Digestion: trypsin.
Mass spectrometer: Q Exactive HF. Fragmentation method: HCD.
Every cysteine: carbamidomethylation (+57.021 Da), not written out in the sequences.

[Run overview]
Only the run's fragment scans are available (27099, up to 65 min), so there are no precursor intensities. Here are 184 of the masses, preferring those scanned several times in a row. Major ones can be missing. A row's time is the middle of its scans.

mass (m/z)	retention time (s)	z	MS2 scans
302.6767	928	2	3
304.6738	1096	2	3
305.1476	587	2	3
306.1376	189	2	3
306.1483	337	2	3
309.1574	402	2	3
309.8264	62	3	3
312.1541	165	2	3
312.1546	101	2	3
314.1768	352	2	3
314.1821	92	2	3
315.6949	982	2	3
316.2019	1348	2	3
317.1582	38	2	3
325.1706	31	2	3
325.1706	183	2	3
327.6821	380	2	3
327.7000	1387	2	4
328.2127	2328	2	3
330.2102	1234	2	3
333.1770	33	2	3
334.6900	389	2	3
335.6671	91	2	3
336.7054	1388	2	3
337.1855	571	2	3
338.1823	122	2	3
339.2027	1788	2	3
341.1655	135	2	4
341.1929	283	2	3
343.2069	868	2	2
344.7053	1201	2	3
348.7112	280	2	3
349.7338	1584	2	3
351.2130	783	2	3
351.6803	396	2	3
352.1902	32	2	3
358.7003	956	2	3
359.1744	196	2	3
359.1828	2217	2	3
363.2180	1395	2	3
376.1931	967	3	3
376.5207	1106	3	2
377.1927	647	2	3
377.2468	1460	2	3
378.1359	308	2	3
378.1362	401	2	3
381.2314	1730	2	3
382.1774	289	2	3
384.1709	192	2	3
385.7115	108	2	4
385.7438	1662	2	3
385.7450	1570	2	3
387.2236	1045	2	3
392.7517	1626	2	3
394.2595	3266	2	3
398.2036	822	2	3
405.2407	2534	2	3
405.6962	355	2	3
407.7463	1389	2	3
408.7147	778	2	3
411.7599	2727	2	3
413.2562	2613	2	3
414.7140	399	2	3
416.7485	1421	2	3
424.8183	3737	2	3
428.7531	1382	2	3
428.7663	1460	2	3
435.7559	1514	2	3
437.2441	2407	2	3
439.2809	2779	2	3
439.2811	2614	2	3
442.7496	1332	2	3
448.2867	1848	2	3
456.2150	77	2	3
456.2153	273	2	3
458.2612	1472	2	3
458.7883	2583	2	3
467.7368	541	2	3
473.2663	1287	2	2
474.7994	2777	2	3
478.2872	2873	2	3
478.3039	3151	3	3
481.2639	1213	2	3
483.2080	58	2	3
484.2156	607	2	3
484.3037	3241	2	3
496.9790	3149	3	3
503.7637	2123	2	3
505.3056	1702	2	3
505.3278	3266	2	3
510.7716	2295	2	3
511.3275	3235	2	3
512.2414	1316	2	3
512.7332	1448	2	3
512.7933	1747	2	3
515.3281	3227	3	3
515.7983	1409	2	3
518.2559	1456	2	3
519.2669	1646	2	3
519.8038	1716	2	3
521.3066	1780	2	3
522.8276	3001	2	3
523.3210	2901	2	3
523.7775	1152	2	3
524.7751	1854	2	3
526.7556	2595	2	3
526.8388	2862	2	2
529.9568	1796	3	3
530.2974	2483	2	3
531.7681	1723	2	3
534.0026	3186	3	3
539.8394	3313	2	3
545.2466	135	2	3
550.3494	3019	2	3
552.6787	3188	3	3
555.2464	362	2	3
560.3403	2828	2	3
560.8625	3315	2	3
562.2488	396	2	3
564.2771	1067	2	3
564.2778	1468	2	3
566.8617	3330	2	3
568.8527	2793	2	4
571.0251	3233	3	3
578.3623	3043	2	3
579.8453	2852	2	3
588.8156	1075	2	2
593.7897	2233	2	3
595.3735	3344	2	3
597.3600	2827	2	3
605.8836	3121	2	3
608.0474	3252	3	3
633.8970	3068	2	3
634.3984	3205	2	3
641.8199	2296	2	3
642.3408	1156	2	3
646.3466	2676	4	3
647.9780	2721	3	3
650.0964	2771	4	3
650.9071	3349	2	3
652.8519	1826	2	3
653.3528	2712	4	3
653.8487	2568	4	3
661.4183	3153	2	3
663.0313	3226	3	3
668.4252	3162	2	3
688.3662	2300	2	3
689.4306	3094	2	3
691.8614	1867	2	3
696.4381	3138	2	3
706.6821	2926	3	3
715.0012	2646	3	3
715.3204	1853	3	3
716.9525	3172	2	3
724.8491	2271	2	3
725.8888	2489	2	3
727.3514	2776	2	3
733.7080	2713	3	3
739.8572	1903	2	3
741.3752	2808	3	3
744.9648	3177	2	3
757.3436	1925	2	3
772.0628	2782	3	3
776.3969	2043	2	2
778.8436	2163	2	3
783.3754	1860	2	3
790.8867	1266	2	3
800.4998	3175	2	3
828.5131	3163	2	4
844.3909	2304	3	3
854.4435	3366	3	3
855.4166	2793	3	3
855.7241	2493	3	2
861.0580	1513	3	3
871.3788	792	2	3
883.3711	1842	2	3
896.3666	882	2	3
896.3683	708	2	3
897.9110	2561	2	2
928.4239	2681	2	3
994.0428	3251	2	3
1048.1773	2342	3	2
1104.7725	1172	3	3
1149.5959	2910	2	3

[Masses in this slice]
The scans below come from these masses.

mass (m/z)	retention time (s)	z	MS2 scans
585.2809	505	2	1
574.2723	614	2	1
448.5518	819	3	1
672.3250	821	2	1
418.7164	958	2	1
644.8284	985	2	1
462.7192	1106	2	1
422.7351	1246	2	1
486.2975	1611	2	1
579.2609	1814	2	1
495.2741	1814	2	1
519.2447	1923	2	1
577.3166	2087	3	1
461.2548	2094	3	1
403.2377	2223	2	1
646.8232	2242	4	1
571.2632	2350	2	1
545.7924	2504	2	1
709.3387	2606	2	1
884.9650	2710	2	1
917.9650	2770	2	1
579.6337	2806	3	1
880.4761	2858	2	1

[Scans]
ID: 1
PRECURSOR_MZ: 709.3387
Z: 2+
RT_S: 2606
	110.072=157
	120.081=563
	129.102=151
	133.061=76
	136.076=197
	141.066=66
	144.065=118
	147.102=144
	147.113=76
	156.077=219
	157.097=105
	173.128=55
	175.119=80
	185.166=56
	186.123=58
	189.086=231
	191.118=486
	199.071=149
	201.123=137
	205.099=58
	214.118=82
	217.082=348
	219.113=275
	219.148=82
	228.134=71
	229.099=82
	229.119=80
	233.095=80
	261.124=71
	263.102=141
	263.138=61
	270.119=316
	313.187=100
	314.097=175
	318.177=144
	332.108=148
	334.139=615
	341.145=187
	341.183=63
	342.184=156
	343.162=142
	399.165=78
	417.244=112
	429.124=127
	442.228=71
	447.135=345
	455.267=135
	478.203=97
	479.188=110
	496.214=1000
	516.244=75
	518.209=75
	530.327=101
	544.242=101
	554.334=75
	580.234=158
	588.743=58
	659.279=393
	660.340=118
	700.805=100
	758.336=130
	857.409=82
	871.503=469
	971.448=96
Interpreted peaks:
H immonium	110.072
F immonium	120.081
Y immonium	136.076
y(1)	156.077
internal NV-28	186.123
a(2)	191.118
internal DL-28	201.123
internal NV	214.118
b(2)	219.113
internal LN	228.134
internal DL	229.119
internal YP	261.124
internal FD	263.102
internal VY	263.138
y(2)	270.119
internal NVV	313.187
b(3)	334.139
internal PEN	341.145
internal DLN	343.162
y(3)	399.165
internal DLNV	442.228
y(4)-18	478.203
y(4)-17	479.188
y(4)	496.214
b(5)-17	544.242
y(5)	659.279
b(6)	660.340
y(6)	758.336
y(7)	857.409
y(8)	971.448
Top candidate: AFDLNVVYPENH
Probability correct: 0.99
Also possible: nothing close

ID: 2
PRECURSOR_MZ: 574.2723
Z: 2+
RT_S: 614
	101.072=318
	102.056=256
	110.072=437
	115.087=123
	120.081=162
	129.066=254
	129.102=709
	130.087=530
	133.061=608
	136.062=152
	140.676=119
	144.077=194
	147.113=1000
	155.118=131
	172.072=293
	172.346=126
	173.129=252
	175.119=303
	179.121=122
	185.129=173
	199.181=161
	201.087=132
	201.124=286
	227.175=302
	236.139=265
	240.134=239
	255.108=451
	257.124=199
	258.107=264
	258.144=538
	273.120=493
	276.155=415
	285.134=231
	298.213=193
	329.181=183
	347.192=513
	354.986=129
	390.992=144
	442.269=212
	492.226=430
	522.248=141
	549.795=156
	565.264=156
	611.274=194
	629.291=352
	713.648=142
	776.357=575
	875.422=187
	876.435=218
Interpreted peaks:
E immonium	102.056
H immonium	110.072
F immonium	120.081
y(1)-18	129.102
y(1)-17	130.087
a(2)	144.077
y(1)	147.113
b(2)	172.072
internal TV-28	173.129
internal TV	201.124
b(3)-18	255.108
y(2)-18	258.144
b(3)	273.120
y(2)	276.155
internal FH	285.134
y(4)	492.226
prec-18^2	565.264
y(5)-18	611.274
y(5)	629.291
y(6)	776.357
y(7)	875.422
Top candidate: NGTVFHSEEK
Probability correct: 0.99
Also possible: nothing close

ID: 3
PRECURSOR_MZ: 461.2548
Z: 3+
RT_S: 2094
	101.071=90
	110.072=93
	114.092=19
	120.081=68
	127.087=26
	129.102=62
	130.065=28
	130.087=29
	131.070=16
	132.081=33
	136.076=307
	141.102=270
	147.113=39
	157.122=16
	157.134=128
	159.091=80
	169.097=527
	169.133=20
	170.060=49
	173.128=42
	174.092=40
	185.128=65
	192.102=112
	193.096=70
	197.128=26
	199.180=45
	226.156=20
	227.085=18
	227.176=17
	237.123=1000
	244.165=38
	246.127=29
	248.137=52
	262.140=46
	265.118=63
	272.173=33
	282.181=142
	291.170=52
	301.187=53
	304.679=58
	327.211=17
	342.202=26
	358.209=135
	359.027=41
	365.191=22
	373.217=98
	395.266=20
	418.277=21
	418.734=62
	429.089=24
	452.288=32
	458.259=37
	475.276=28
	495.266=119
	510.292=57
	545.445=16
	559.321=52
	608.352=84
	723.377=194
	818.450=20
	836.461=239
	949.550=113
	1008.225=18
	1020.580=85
Interpreted peaks:
H immonium	110.072
y(1)-18	129.102
y(1)-17	130.087
Y immonium	136.076
internal PA-28	141.102
y(1)	147.113
internal AI-28	157.134
internal PA	169.097
internal AI	185.128
internal IL-28	199.180
y(2)-18	226.156
internal IL	227.176
a(2)	237.123
y(2)	244.165
y(5)^2	248.137
b(2)	265.118
internal PAI	282.181
y(3)	301.187
y(6)^2	304.679
internal ILD	342.202
y(4)	358.209
internal IHGG	365.191
y(11)^3	373.217
internal PAIL	395.266
y(8)^2	418.734
y(9)^2	475.276
y(5)	495.266
internal PAILD	510.292
y(11)^2	559.321
y(6)	608.352
y(7)	723.377
y(8)-18	818.450
y(8)	836.461
y(9)	949.550
y(10)	1020.580
Top candidate: TYPAILDIHGGPK
Probability correct: 0.99
Also possible: nothing close

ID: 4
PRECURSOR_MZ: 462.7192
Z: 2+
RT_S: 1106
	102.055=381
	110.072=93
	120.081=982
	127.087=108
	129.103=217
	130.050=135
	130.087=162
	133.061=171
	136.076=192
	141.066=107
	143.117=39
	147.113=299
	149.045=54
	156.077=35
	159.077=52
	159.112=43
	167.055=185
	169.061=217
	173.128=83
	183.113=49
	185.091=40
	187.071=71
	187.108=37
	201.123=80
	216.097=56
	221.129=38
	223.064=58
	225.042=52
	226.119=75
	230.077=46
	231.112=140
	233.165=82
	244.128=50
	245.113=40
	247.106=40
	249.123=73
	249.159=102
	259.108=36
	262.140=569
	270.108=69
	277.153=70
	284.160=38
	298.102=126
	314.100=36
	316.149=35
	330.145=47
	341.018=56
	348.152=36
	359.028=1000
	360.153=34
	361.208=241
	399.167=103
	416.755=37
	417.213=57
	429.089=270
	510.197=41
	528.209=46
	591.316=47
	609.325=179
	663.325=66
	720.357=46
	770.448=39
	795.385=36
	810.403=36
Interpreted peaks:
a(1)	102.055
F immonium	120.081
y(1)-18	129.103
y(1)-17	130.087
y(1)	147.113
a(2)	159.077
b(2)-18	169.061
internal TV-28	173.128
internal TV-18	183.113
b(2)	187.071
internal TV	201.123
internal FT-28	221.129
internal FT-18	231.112
y(2)-18	244.128
y(2)-17	245.113
internal FT	249.123
y(2)	262.140
b(3)-18	298.102
internal TVD	316.149
y(3)	361.208
y(5)-18	591.316
y(5)	609.325
y(6)-18	720.357
y(7)	795.385
Top candidate: EGEFTVDK
Probability correct: 0.99
Also possible: nothing close

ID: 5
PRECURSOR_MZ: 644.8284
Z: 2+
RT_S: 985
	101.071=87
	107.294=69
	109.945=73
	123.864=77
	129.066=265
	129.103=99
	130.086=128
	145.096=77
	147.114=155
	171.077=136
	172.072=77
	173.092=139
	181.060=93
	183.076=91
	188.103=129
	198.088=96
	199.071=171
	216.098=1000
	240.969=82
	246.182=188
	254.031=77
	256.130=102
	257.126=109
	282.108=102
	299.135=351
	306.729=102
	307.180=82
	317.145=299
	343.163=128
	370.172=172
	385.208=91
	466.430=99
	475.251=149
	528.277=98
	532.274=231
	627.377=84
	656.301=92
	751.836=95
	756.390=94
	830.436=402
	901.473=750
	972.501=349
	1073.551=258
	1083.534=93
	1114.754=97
Interpreted peaks:
Q immonium	101.071
internal AG	129.066
y(1)-18	129.103
y(1)-17	130.086
internal TA-28	145.096
y(1)	147.114
internal GN	172.072
internal TA	173.092
a(2)	188.103
b(2)-18	198.088
b(2)-17	199.071
b(2)	216.098
y(2)	246.182
internal AGQ	257.126
b(3)-18	299.135
b(3)	317.145
b(4)-18	370.172
y(4)	475.251
y(11)-18^2	528.277
y(5)	532.274
y(7)-17	756.390
y(8)	830.436
y(9)	901.473
y(10)	972.501
y(11)	1073.551
Top candidate: TNTAAGQIGNDVK
Probability correct: 0.99
Also possible: nothing close

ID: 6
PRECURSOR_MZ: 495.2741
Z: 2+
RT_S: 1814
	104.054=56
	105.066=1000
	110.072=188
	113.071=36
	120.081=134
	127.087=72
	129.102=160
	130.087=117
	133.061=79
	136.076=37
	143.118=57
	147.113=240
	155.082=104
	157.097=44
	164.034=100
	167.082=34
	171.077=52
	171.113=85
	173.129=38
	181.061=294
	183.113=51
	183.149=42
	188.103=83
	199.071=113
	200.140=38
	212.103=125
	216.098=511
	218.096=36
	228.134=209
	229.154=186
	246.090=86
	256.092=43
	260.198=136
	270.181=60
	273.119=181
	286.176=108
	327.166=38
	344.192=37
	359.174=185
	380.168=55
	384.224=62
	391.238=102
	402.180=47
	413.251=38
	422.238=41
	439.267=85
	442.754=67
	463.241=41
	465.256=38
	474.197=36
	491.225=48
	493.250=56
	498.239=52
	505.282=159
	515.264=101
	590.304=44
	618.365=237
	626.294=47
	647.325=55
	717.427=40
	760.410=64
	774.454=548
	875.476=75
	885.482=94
Interpreted peaks:
M immonium	104.054
y(1)-18	129.102
y(1)-17	130.087
y(1)	147.113
a(2)	188.103
b(2)-17	199.071
b(2)	216.098
b(3)-17	256.092
y(2)	260.198
internal GVI	270.181
b(3)	273.119
internal INM	359.174
internal GVIN	384.224
y(3)	391.238
y(4)	505.282
y(5)	618.365
y(6)	717.427
y(7)	774.454
y(8)-17	885.482
Top candidate: SQGVINMIK
Probability correct: 0.99
Also possible: nothing close

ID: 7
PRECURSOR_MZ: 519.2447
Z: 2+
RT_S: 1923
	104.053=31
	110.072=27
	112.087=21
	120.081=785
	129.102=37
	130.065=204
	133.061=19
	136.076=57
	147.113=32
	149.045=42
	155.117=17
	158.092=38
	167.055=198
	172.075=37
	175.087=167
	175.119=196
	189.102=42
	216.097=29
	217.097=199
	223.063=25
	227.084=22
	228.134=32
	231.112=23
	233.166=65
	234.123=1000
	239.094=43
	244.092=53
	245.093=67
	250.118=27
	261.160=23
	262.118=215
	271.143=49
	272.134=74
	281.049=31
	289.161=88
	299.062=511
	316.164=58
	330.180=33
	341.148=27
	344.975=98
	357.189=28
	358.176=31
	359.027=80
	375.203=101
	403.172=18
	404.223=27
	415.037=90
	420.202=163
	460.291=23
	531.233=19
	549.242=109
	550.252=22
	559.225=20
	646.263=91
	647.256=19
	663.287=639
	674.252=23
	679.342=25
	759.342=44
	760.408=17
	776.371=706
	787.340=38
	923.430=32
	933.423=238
Interpreted peaks:
M immonium	104.053
R-17 immonium	112.087
F immonium	120.081
y(1)-17	158.092
y(1)	175.119
internal NE-28	216.097
internal LN	228.134
internal FL-28	233.166
a(2)	234.123
internal NE	244.092
b(2)-17	245.093
internal FL	261.160
b(2)	262.118
y(2)-17	272.134
y(2)	289.161
b(3)-18	357.189
b(3)-17	358.176
b(3)	375.203
y(3)-17	403.172
y(3)	420.202
y(4)-18	531.233
y(4)	549.242
y(5)-17	646.263
y(5)	663.287
y(6)-17	759.342
y(6)	776.371
Top candidate: NFLNEMNR
Probability correct: 0.99
Also possible: nothing close

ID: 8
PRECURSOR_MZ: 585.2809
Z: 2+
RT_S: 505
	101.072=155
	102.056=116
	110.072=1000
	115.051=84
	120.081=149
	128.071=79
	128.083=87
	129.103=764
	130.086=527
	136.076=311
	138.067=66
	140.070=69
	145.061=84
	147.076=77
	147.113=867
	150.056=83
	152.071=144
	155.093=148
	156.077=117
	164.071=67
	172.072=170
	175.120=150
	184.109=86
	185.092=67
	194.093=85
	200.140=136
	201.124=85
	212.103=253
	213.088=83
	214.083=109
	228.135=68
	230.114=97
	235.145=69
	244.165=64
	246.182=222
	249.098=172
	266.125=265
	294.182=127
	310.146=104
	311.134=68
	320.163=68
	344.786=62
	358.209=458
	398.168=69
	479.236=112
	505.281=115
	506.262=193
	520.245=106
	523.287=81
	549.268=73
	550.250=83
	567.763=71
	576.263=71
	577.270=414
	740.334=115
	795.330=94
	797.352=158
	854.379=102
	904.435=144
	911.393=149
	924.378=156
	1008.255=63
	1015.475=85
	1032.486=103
Interpreted peaks:
Q immonium	101.072
E immonium	102.056
H immonium	110.072
y(1)-18	129.103
y(1)-17	130.086
y(1)	147.113
y(2)	246.182
b(2)-17	249.098
b(2)	266.125
b(7)^2	398.168
b(4)	479.236
b(5)-17	576.263
b(7)	795.330
y(8)	904.435
b(8)	924.378
y(9)-17	1015.475
y(9)	1032.486
Top candidate: HQNVNSDEVK
Probability correct: 0.99
Also possible: nothing close

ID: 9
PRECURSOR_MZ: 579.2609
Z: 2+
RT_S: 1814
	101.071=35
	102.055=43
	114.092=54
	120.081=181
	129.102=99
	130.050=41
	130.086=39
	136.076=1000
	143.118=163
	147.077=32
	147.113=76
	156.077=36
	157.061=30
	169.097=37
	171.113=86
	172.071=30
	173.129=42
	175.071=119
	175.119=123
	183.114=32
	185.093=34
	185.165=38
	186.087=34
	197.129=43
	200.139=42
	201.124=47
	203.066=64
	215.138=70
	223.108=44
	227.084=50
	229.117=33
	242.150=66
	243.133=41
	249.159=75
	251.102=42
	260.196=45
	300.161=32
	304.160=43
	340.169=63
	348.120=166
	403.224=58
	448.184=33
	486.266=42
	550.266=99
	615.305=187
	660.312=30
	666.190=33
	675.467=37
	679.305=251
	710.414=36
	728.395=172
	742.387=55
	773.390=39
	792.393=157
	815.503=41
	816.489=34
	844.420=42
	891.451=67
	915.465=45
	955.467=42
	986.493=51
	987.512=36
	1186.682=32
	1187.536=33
Interpreted peaks:
E immonium	102.055
Y immonium	136.076
a(2)	175.071
y(1)	175.119
internal VE-28	201.124
b(2)	203.066
internal LE-28	215.138
internal SY-28	223.108
internal VE	229.117
internal LE	243.133
internal SY	251.102
y(2)	304.160
b(3)-18	348.120
y(3)	403.224
y(4)-64	486.266
y(4)	550.266
y(5)	679.305
y(6)-64	728.395
y(6)	792.393
y(7)-64	891.451
y(7)	955.467
Top candidate: DSYLEM[Oxidation]VER
Probability correct: 0.99
Also possible: nothing close

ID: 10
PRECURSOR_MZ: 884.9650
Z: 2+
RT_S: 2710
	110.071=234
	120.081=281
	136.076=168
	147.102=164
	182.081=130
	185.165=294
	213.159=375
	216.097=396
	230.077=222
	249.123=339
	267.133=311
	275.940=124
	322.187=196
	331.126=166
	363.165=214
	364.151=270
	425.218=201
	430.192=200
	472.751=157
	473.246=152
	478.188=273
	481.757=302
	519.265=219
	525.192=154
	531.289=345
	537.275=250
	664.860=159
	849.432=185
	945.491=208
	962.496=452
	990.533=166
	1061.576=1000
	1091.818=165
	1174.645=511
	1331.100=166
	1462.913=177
Interpreted peaks:
H immonium	110.071
F immonium	120.081
internal LV-28	185.165
internal LV	213.159
internal TN	216.097
internal DN	230.077
y(2)-18	249.123
y(2)	267.133
b(3)	322.187
internal DNT	331.126
y(3)-18	363.165
y(3)-17	364.151
b(8)^2	425.218
internal VDNT	430.192
b(9)-18^2	472.751
b(9)-17^2	473.246
y(4)-18	478.188
b(9)^2	481.757
b(5)-18	519.265
b(10)^2	531.289
b(5)	537.275
b(8)	849.432
b(9)-17	945.491
b(9)	962.496
b(10)	1061.576
b(11)	1174.645
Top candidate: IAHTNPNTLVIVDNTF
Probability correct: 0.90
Also possible: nothing close

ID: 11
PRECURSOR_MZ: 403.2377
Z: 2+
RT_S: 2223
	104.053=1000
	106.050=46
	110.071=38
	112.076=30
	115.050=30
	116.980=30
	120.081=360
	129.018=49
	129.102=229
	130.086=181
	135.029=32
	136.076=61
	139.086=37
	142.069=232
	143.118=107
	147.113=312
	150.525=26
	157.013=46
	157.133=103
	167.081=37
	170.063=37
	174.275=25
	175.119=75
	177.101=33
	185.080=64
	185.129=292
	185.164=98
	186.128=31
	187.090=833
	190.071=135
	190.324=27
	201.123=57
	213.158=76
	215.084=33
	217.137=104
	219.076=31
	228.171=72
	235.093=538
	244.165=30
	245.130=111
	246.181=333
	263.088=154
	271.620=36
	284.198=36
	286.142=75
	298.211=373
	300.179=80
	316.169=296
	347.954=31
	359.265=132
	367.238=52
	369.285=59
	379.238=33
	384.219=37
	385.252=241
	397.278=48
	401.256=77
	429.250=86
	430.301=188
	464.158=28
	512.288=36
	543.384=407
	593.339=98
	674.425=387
Interpreted peaks:
M immonium	104.053
y(1)-18	129.102
y(1)-17	130.086
y(1)	147.113
internal LA-28	157.133
internal LA	185.129
internal LV-28	185.164
internal LV	213.158
internal ML-28	217.137
y(2)-18	228.171
a(2)	235.093
internal ML	245.130
y(2)	246.181
b(2)	263.088
internal ALV	284.198
internal LAL	298.211
internal MLA	316.169
y(3)	359.265
internal LALV	397.278
internal MLAL	429.250
y(4)	430.301
y(5)	543.384
y(6)	674.425
Top candidate: MMLALVK
Probability correct: 0.99
Also possible: nothing close

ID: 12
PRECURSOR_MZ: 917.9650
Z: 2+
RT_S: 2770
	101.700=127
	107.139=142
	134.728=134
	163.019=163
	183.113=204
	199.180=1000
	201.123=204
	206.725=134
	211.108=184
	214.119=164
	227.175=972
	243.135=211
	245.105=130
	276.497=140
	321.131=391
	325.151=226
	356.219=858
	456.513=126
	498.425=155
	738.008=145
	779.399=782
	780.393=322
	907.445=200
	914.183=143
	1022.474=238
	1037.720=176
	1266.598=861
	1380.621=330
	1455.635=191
Interpreted peaks:
a(2)	199.180
internal VN	214.119
b(2)	227.175
internal LE	243.135
b(3)	356.219
y(7)	779.399
y(8)	907.445
y(9)	1022.474
y(11)	1266.598
y(12)	1380.621
Top candidate: LLEVNPFDQPGVESYK
Probability correct: 0.90
Also possible: nothing close

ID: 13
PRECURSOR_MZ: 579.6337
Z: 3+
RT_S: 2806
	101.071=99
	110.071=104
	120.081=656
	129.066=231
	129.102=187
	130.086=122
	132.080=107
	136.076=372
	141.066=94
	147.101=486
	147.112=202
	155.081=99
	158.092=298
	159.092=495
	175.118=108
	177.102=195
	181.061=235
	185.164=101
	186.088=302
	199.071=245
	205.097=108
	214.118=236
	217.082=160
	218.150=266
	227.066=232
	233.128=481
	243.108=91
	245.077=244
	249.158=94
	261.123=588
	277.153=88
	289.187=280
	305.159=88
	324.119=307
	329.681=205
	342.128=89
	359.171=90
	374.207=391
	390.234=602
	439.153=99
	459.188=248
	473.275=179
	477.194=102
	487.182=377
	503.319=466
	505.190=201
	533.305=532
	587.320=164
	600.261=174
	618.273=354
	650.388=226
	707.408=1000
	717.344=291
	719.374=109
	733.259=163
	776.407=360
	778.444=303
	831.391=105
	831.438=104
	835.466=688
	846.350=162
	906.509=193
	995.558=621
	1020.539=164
Interpreted peaks:
internal AG-28	101.071
F immonium	120.081
internal AG	129.066
y(1)-18	129.102
y(1)-17	130.086
Y immonium	136.076
y(1)	147.112
internal NA-28	158.092
internal GF-28	177.102
internal NA	186.088
internal GF	205.097
internal VN	214.118
a(2)	217.082
y(2)	218.150
b(2)-18	227.066
internal PY-28	233.128
internal NAG	243.108
b(2)	245.077
internal YL-28	249.158
internal PY	261.123
internal YL	277.153
y(3)	289.187
b(3)-18	324.119
b(3)	342.128
internal PYL	374.207
y(4)	390.234
internal PYLV	473.275
a(4)	477.194
b(4)-18	487.182
y(5)	503.319
b(4)	505.190
internal PYLVN	587.320
b(5)-18	600.261
b(5)	618.273
y(6)	650.388
y(7)	707.408
b(6)	717.344
y(8)	778.444
b(7)	831.391
y(9)	835.466
y(10)	906.509
y(11)	1020.539
Top candidate: EDPYLVNAGAGFITAAK
Probability correct: 0.99
Also possible: nothing close
Probable co-eluting peptide: GDHEMYLLGWGTVTR (3+), giving y(1) 175.118, b(4) 439.153, y(5) 533.305, b(6) 733.259, y(7) 776.407, b(7) 846.350

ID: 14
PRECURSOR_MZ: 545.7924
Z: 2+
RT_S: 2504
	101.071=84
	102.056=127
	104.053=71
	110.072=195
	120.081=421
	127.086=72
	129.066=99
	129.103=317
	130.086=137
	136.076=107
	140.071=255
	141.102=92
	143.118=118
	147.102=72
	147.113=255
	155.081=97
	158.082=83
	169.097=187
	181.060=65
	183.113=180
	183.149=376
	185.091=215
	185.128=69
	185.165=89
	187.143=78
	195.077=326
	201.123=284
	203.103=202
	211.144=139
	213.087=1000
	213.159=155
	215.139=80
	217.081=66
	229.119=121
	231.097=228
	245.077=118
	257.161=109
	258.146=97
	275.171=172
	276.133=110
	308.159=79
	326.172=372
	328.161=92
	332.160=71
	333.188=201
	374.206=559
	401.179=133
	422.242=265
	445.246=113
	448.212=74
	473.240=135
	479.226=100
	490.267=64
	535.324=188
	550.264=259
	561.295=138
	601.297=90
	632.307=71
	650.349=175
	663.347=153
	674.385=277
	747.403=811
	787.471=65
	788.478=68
Interpreted peaks:
Q immonium	101.071
a(1)	102.056
F immonium	120.081
y(1)-18	129.103
y(1)-17	130.086
y(1)	147.113
internal LP-28	183.149
internal TL-28	187.143
internal DI-28	201.123
a(2)	203.103
internal LP	211.144
b(2)-18	213.087
internal TL	215.139
internal DI	229.119
b(2)	231.097
y(2)-18	257.161
y(2)-17	258.146
y(2)	275.171
internal FQ	276.133
b(3)-18	326.172
y(6)^2	374.206
y(3)	422.242
internal PDIF	473.240
y(4)	535.324
internal PDIFQ	601.297
y(5)	650.349
y(6)	747.403
Top candidate: ETLPDIFQK
Probability correct: 0.99
Also possible: nothing close

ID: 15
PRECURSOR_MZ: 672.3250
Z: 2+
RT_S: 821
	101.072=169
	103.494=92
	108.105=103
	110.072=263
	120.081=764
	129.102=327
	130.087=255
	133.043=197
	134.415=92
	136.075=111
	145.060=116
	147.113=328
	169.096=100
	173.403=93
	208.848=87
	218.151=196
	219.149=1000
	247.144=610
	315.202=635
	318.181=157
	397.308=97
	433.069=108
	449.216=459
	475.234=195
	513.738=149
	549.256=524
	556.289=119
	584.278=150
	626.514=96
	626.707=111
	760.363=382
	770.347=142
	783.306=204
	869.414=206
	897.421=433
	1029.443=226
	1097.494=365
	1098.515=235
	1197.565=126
Interpreted peaks:
H immonium	110.072
F immonium	120.081
y(1)-18	129.102
y(1)-17	130.087
C(cam) immonium	133.043
y(1)	147.113
internal PA	169.096
y(2)	218.151
a(2)	219.149
b(2)	247.144
y(3)	315.202
b(3)	318.181
y(8)^2	449.216
y(4)	475.234
y(9)^2	513.738
y(10)^2	549.256
a(5)	556.289
b(5)	584.278
y(7)	760.363
b(7)	770.347
b(8)	869.414
y(8)	897.421
b(9)	1029.443
y(10)	1097.494
Top candidate: FVAEHGEVCPAK
Probability correct: 0.99
Also possible: nothing close

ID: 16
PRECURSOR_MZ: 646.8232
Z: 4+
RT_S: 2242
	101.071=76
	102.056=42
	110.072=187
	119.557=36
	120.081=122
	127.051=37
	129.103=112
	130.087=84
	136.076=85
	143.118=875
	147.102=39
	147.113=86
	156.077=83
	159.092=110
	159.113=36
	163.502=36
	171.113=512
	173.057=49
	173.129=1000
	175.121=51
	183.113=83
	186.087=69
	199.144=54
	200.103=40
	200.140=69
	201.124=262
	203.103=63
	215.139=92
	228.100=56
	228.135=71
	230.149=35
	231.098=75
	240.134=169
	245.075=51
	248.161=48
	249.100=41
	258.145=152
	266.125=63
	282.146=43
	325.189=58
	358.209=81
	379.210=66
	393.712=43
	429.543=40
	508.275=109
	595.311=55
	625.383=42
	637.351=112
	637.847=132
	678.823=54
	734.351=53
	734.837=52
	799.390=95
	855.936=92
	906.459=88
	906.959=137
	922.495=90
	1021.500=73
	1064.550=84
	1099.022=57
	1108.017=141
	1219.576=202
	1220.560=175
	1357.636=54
Interpreted peaks:
Q immonium	101.071
E immonium	102.056
H immonium	110.072
y(1)-18	129.103
y(1)-17	130.087
Y immonium	136.076
a(2)	143.118
y(1)	147.113
b(2)	171.113
internal GD	173.057
internal SL-28	173.129
internal SL-18	183.113
internal SL	201.124
internal TE-28	203.103
internal TL	215.139
a(3)	230.149
internal TE	231.098
b(3)-18	240.134
y(2)	248.161
b(3)	258.145
internal QH	266.125
internal IQH	379.210
y(4)	508.275
y(5)	595.311
y(12)^2	678.823
y(14)^2	799.390
y(15)^2	855.936
y(16)^2	906.459
y(16)^2 M+1	906.959
y(18)^2	1021.500
y(20)-17^2	1099.022
y(11)	1219.576
Top candidate: AVSLGDTETLIQHPASMTHSPYTK
Probability correct: 0.99
Also possible: nothing close

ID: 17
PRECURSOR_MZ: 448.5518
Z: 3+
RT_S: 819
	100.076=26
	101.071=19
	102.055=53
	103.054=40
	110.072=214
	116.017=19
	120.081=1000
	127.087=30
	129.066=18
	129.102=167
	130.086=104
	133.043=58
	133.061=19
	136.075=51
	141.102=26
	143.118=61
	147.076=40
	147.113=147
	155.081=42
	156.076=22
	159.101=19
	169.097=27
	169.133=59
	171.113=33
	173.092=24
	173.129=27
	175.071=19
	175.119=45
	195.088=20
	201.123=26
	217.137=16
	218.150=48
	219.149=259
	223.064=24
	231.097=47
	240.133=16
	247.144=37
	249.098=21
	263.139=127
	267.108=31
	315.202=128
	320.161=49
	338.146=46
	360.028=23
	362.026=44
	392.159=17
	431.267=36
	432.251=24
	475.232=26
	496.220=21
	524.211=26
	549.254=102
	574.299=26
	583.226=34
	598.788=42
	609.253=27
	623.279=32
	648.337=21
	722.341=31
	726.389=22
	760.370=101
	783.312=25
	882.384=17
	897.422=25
The same neutral mass as scan 15, at another charge and at about the same time. The peaks in common include that scan's b(2), y(1), y(2), y(3), y(4), y(7), y(8) and y(10)^2.
Interpreted peaks:
E immonium	102.055
H immonium	110.072
F immonium	120.081
y(1)-18	129.102
y(1)-17	130.086
C(cam) immonium	133.043
internal PA-28	141.102
internal VA-28	143.118
y(1)	147.113
internal PA	169.097
internal VA	171.113
internal HG	195.088
y(2)-17	201.123
y(2)	218.150
a(2)	219.149
b(2)	247.144
internal EH-18	249.098
internal EH	267.108
y(3)	315.202
internal AEH	338.146
y(4)	475.232
y(10)^2	549.254
y(5)	574.299
y(11)^2	598.788
y(7)	760.370
y(8)	897.422
Top candidate: FVAEHGEVCPAK
Probability correct: 0.99
Also possible: nothing close

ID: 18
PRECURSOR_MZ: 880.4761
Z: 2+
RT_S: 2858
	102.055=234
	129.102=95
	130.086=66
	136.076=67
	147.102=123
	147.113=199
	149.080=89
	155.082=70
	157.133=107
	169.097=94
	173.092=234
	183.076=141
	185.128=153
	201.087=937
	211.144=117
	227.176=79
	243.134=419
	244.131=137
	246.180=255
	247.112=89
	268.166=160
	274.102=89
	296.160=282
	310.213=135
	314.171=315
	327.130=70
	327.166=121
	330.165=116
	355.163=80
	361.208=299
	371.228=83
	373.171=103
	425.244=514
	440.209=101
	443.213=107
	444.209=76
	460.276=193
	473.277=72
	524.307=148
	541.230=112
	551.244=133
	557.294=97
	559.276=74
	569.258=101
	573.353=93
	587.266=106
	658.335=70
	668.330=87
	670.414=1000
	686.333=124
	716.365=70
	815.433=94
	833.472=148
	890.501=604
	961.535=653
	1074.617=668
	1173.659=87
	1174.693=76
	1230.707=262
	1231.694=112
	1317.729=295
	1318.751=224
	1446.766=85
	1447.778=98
Interpreted peaks:
a(1)	102.055
y(1)-18	129.102
y(1)-17	130.086
Y immonium	136.076
y(1)	147.113
internal AL-28	157.133
a(2)	173.092
b(2)-18	183.076
internal AL	185.128
b(2)	201.087
internal PL	211.144
internal LE	243.134
internal SGV	244.131
y(2)	246.180
internal ESG	274.102
b(3)-18	296.160
internal PLV	310.213
b(3)	314.171
internal LES	330.165
y(3)	361.208
internal ESGV	373.171
b(4)	443.213
y(4)	460.276
internal YPLV	473.277
internal PLVDV	524.307
b(6)-18	569.258
y(5)	573.353
b(6)	587.266
a(7)	658.335
b(7)-18	668.330
y(6)	670.414
b(7)	686.333
y(7)	833.472
y(8)	890.501
y(9)	961.535
y(10)	1074.617
y(12)	1230.707
y(13)	1317.729
y(14)	1446.766
y(14) M+1	1447.778
Top candidate: EALESGVIAGYPLVDVK
Probability correct: 0.99
Also possible: nothing close

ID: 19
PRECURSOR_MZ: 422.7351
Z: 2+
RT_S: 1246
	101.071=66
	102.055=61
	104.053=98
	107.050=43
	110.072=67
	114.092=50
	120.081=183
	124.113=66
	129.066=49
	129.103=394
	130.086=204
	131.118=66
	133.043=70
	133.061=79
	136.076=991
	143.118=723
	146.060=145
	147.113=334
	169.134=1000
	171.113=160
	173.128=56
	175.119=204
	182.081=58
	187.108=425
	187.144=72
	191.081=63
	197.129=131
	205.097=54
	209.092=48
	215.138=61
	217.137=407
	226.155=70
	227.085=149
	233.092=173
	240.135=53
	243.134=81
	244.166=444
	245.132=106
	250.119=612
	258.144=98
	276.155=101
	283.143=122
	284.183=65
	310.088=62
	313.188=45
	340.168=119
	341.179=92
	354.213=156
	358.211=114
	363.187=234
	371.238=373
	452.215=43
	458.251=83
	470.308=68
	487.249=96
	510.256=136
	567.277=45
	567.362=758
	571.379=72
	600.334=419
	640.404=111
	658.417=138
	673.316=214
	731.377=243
Interpreted peaks:
E immonium	102.055
M immonium	104.053
y(1)-18	129.103
y(1)-17	130.086
y(1)	147.113
a(2)	217.137
y(2)-18	226.155
y(2)	244.166
b(2)	245.132
y(3)-17	341.179
b(3)	358.211
y(5)	600.334
y(6)	731.377
Top candidate: LMLENPK
Probability correct: 0.99
Also possible: nothing close

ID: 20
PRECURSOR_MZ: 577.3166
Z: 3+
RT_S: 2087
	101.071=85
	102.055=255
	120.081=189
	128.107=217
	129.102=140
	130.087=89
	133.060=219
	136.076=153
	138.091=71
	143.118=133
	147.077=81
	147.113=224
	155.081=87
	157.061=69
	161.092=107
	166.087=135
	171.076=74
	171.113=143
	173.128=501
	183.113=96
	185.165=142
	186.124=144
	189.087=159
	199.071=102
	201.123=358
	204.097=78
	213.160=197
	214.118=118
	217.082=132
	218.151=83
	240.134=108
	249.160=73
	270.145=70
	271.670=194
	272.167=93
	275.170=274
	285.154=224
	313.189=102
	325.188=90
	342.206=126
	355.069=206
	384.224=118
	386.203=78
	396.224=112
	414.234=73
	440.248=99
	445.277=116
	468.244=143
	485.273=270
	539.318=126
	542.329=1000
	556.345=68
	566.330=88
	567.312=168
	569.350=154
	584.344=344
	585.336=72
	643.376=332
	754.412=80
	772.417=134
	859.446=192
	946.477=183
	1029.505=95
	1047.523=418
Interpreted peaks:
E immonium	102.055
y(1)-18	129.102
y(1)-17	130.087
y(3)^2	138.091
internal GL-28	143.118
y(1)	147.113
internal PG	155.081
internal TS-28	161.092
internal TS-18	171.076
internal GL	171.113
a(2)	173.128
b(2)-18	183.113
internal NV-28	186.124
internal TS	189.087
internal SE-18	199.071
b(2)	201.123
internal NV	214.118
internal SE	217.082
y(2)	218.151
b(3)-18	240.134
y(6)^2	271.670
y(3)	275.170
internal GLN	285.154
y(7)-18^2	313.189
internal PGLG	325.188
internal GLNV	384.224
internal TGLN	386.203
internal PGLGA	396.224
internal NVVT	414.234
y(5)	445.277
b(5)-17	468.244
b(5)	485.273
y(6)	542.329
a(6)	556.345
b(6)-18	566.330
b(6)-17	567.312
b(6)	584.344
y(7)	643.376
y(8)-18	754.412
y(8)	772.417
y(9)	859.446
y(10)	946.477
y(11)-18	1029.505
y(11)	1047.523
Top candidate: VTGLNVVTSSETPGLGAK
Probability correct: 0.99
Also possible: nothing close

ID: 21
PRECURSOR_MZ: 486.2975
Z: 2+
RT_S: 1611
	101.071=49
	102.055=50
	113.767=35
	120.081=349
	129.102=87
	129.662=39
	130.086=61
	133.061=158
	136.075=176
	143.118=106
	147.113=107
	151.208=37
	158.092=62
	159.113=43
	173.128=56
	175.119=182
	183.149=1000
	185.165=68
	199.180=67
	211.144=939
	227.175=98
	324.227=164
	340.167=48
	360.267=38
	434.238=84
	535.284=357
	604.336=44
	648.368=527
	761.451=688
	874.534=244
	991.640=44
Interpreted peaks:
y(1)-17	158.092
y(1)	175.119
a(2)	183.149
internal LI-28	199.180
b(2)	211.144
internal LI	227.175
b(3)	324.227
y(4)	434.238
y(5)	535.284
y(6)	648.368
y(7)	761.451
y(8)	874.534
Top candidate: PLIITTSAR
Probability correct: 0.99
Also possible: nothing close

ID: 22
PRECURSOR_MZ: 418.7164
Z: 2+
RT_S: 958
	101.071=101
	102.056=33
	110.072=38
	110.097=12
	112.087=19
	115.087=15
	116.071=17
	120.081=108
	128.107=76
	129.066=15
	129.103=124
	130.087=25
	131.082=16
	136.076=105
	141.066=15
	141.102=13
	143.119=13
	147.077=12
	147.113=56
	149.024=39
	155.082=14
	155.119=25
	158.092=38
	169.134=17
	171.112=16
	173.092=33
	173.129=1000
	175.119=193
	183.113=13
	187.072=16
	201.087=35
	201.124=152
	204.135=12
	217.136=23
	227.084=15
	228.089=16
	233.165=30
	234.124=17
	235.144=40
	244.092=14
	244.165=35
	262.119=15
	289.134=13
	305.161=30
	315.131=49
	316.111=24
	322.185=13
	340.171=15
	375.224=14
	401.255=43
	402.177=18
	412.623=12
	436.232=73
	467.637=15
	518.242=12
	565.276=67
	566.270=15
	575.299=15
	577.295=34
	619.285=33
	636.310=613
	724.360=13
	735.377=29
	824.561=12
Interpreted peaks:
E immonium	102.056
R-17 immonium	112.087
F immonium	120.081
internal VA-28	143.119
y(1)-17	158.092
internal VA	171.112
internal AE-28	173.092
a(2)	173.129
y(1)	175.119
b(2)-18	183.113
internal AE	201.087
b(2)	201.124
internal NF-28	234.124
internal EN	244.092
a(3)	244.165
internal NF	262.119
y(2)-17	305.161
internal AEN	315.131
y(2)	322.185
y(3)	436.232
y(4)	565.276
y(5)-17	619.285
y(5)	636.310
y(6)	735.377
Top candidate: TVAENFR
Probability correct: 0.99
Also possible: nothing close

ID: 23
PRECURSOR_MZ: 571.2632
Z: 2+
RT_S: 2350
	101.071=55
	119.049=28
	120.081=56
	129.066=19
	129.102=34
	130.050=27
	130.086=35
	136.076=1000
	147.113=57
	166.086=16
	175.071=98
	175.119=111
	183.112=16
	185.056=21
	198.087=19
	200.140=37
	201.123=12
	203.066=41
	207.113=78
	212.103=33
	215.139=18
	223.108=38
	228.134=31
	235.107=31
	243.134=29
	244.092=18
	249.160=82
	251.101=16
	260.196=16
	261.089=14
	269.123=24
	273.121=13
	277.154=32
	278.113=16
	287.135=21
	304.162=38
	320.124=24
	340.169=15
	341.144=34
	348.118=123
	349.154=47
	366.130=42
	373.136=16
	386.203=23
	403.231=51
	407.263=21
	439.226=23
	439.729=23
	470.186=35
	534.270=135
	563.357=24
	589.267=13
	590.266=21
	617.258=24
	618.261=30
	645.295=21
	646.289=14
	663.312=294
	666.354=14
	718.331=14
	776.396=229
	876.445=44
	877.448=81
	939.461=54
Against scan 9, the neutral mass is about 16.00 Da lighter. The peaks in common include scan 9's b(2), y(1), y(2) and y(3). Moved by the same mass: that scan's y(4) to 534.270, y(5) to 663.312, y(6) to 776.396, y(7) to 939.461.
Interpreted peaks:
Y immonium	136.076
a(2)	175.071
y(1)	175.119
b(2)-18	185.056
b(2)	203.066
internal LE-28	215.139
internal SY-28	223.108
internal LE	243.134
internal YL-28	249.160
internal SY	251.101
internal EM	261.089
internal YL	277.154
y(2)-17	287.135
y(2)	304.162
b(3)-18	348.118
b(3)	366.130
y(3)-17	386.203
y(3)	403.231
y(4)	534.270
y(5)-17	646.289
y(5)	663.312
y(6)	776.396
y(7)	939.461
Top candidate: DSYLEMVER
Probability correct: 0.99
Also possible: nothing close

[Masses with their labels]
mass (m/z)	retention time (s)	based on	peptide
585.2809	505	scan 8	HQNVNSDEVK
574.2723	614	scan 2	NGTVFHSEEK
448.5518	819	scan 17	FVAEHGEVCPAK
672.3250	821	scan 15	FVAEHGEVCPAK
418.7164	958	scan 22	TVAENFR
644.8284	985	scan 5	TNTAAGQIGNDVK
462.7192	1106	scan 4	EGEFTVDK
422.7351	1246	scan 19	LMLENPK
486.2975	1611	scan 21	PLIITTSAR
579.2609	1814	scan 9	DSYLEM[Oxidation]VER
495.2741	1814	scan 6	SQGVINMIK
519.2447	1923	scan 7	NFLNEMNR
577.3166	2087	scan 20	VTGLNVVTSSETPGLGAK
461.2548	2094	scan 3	TYPAILDIHGGPK
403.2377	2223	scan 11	MMLALVK
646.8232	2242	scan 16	AVSLGDTETLIQHPASMTHSPYTK
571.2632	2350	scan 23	DSYLEMVER
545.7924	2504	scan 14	ETLPDIFQK
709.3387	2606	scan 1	AFDLNVVYPENH
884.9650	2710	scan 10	IAHTNPNTLVIVDNTF
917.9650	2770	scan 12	LLEVNPFDQPGVESYK
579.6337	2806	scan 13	EDPYLVNAGAGFITAAK
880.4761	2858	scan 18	EALESGVIAGYPLVDVK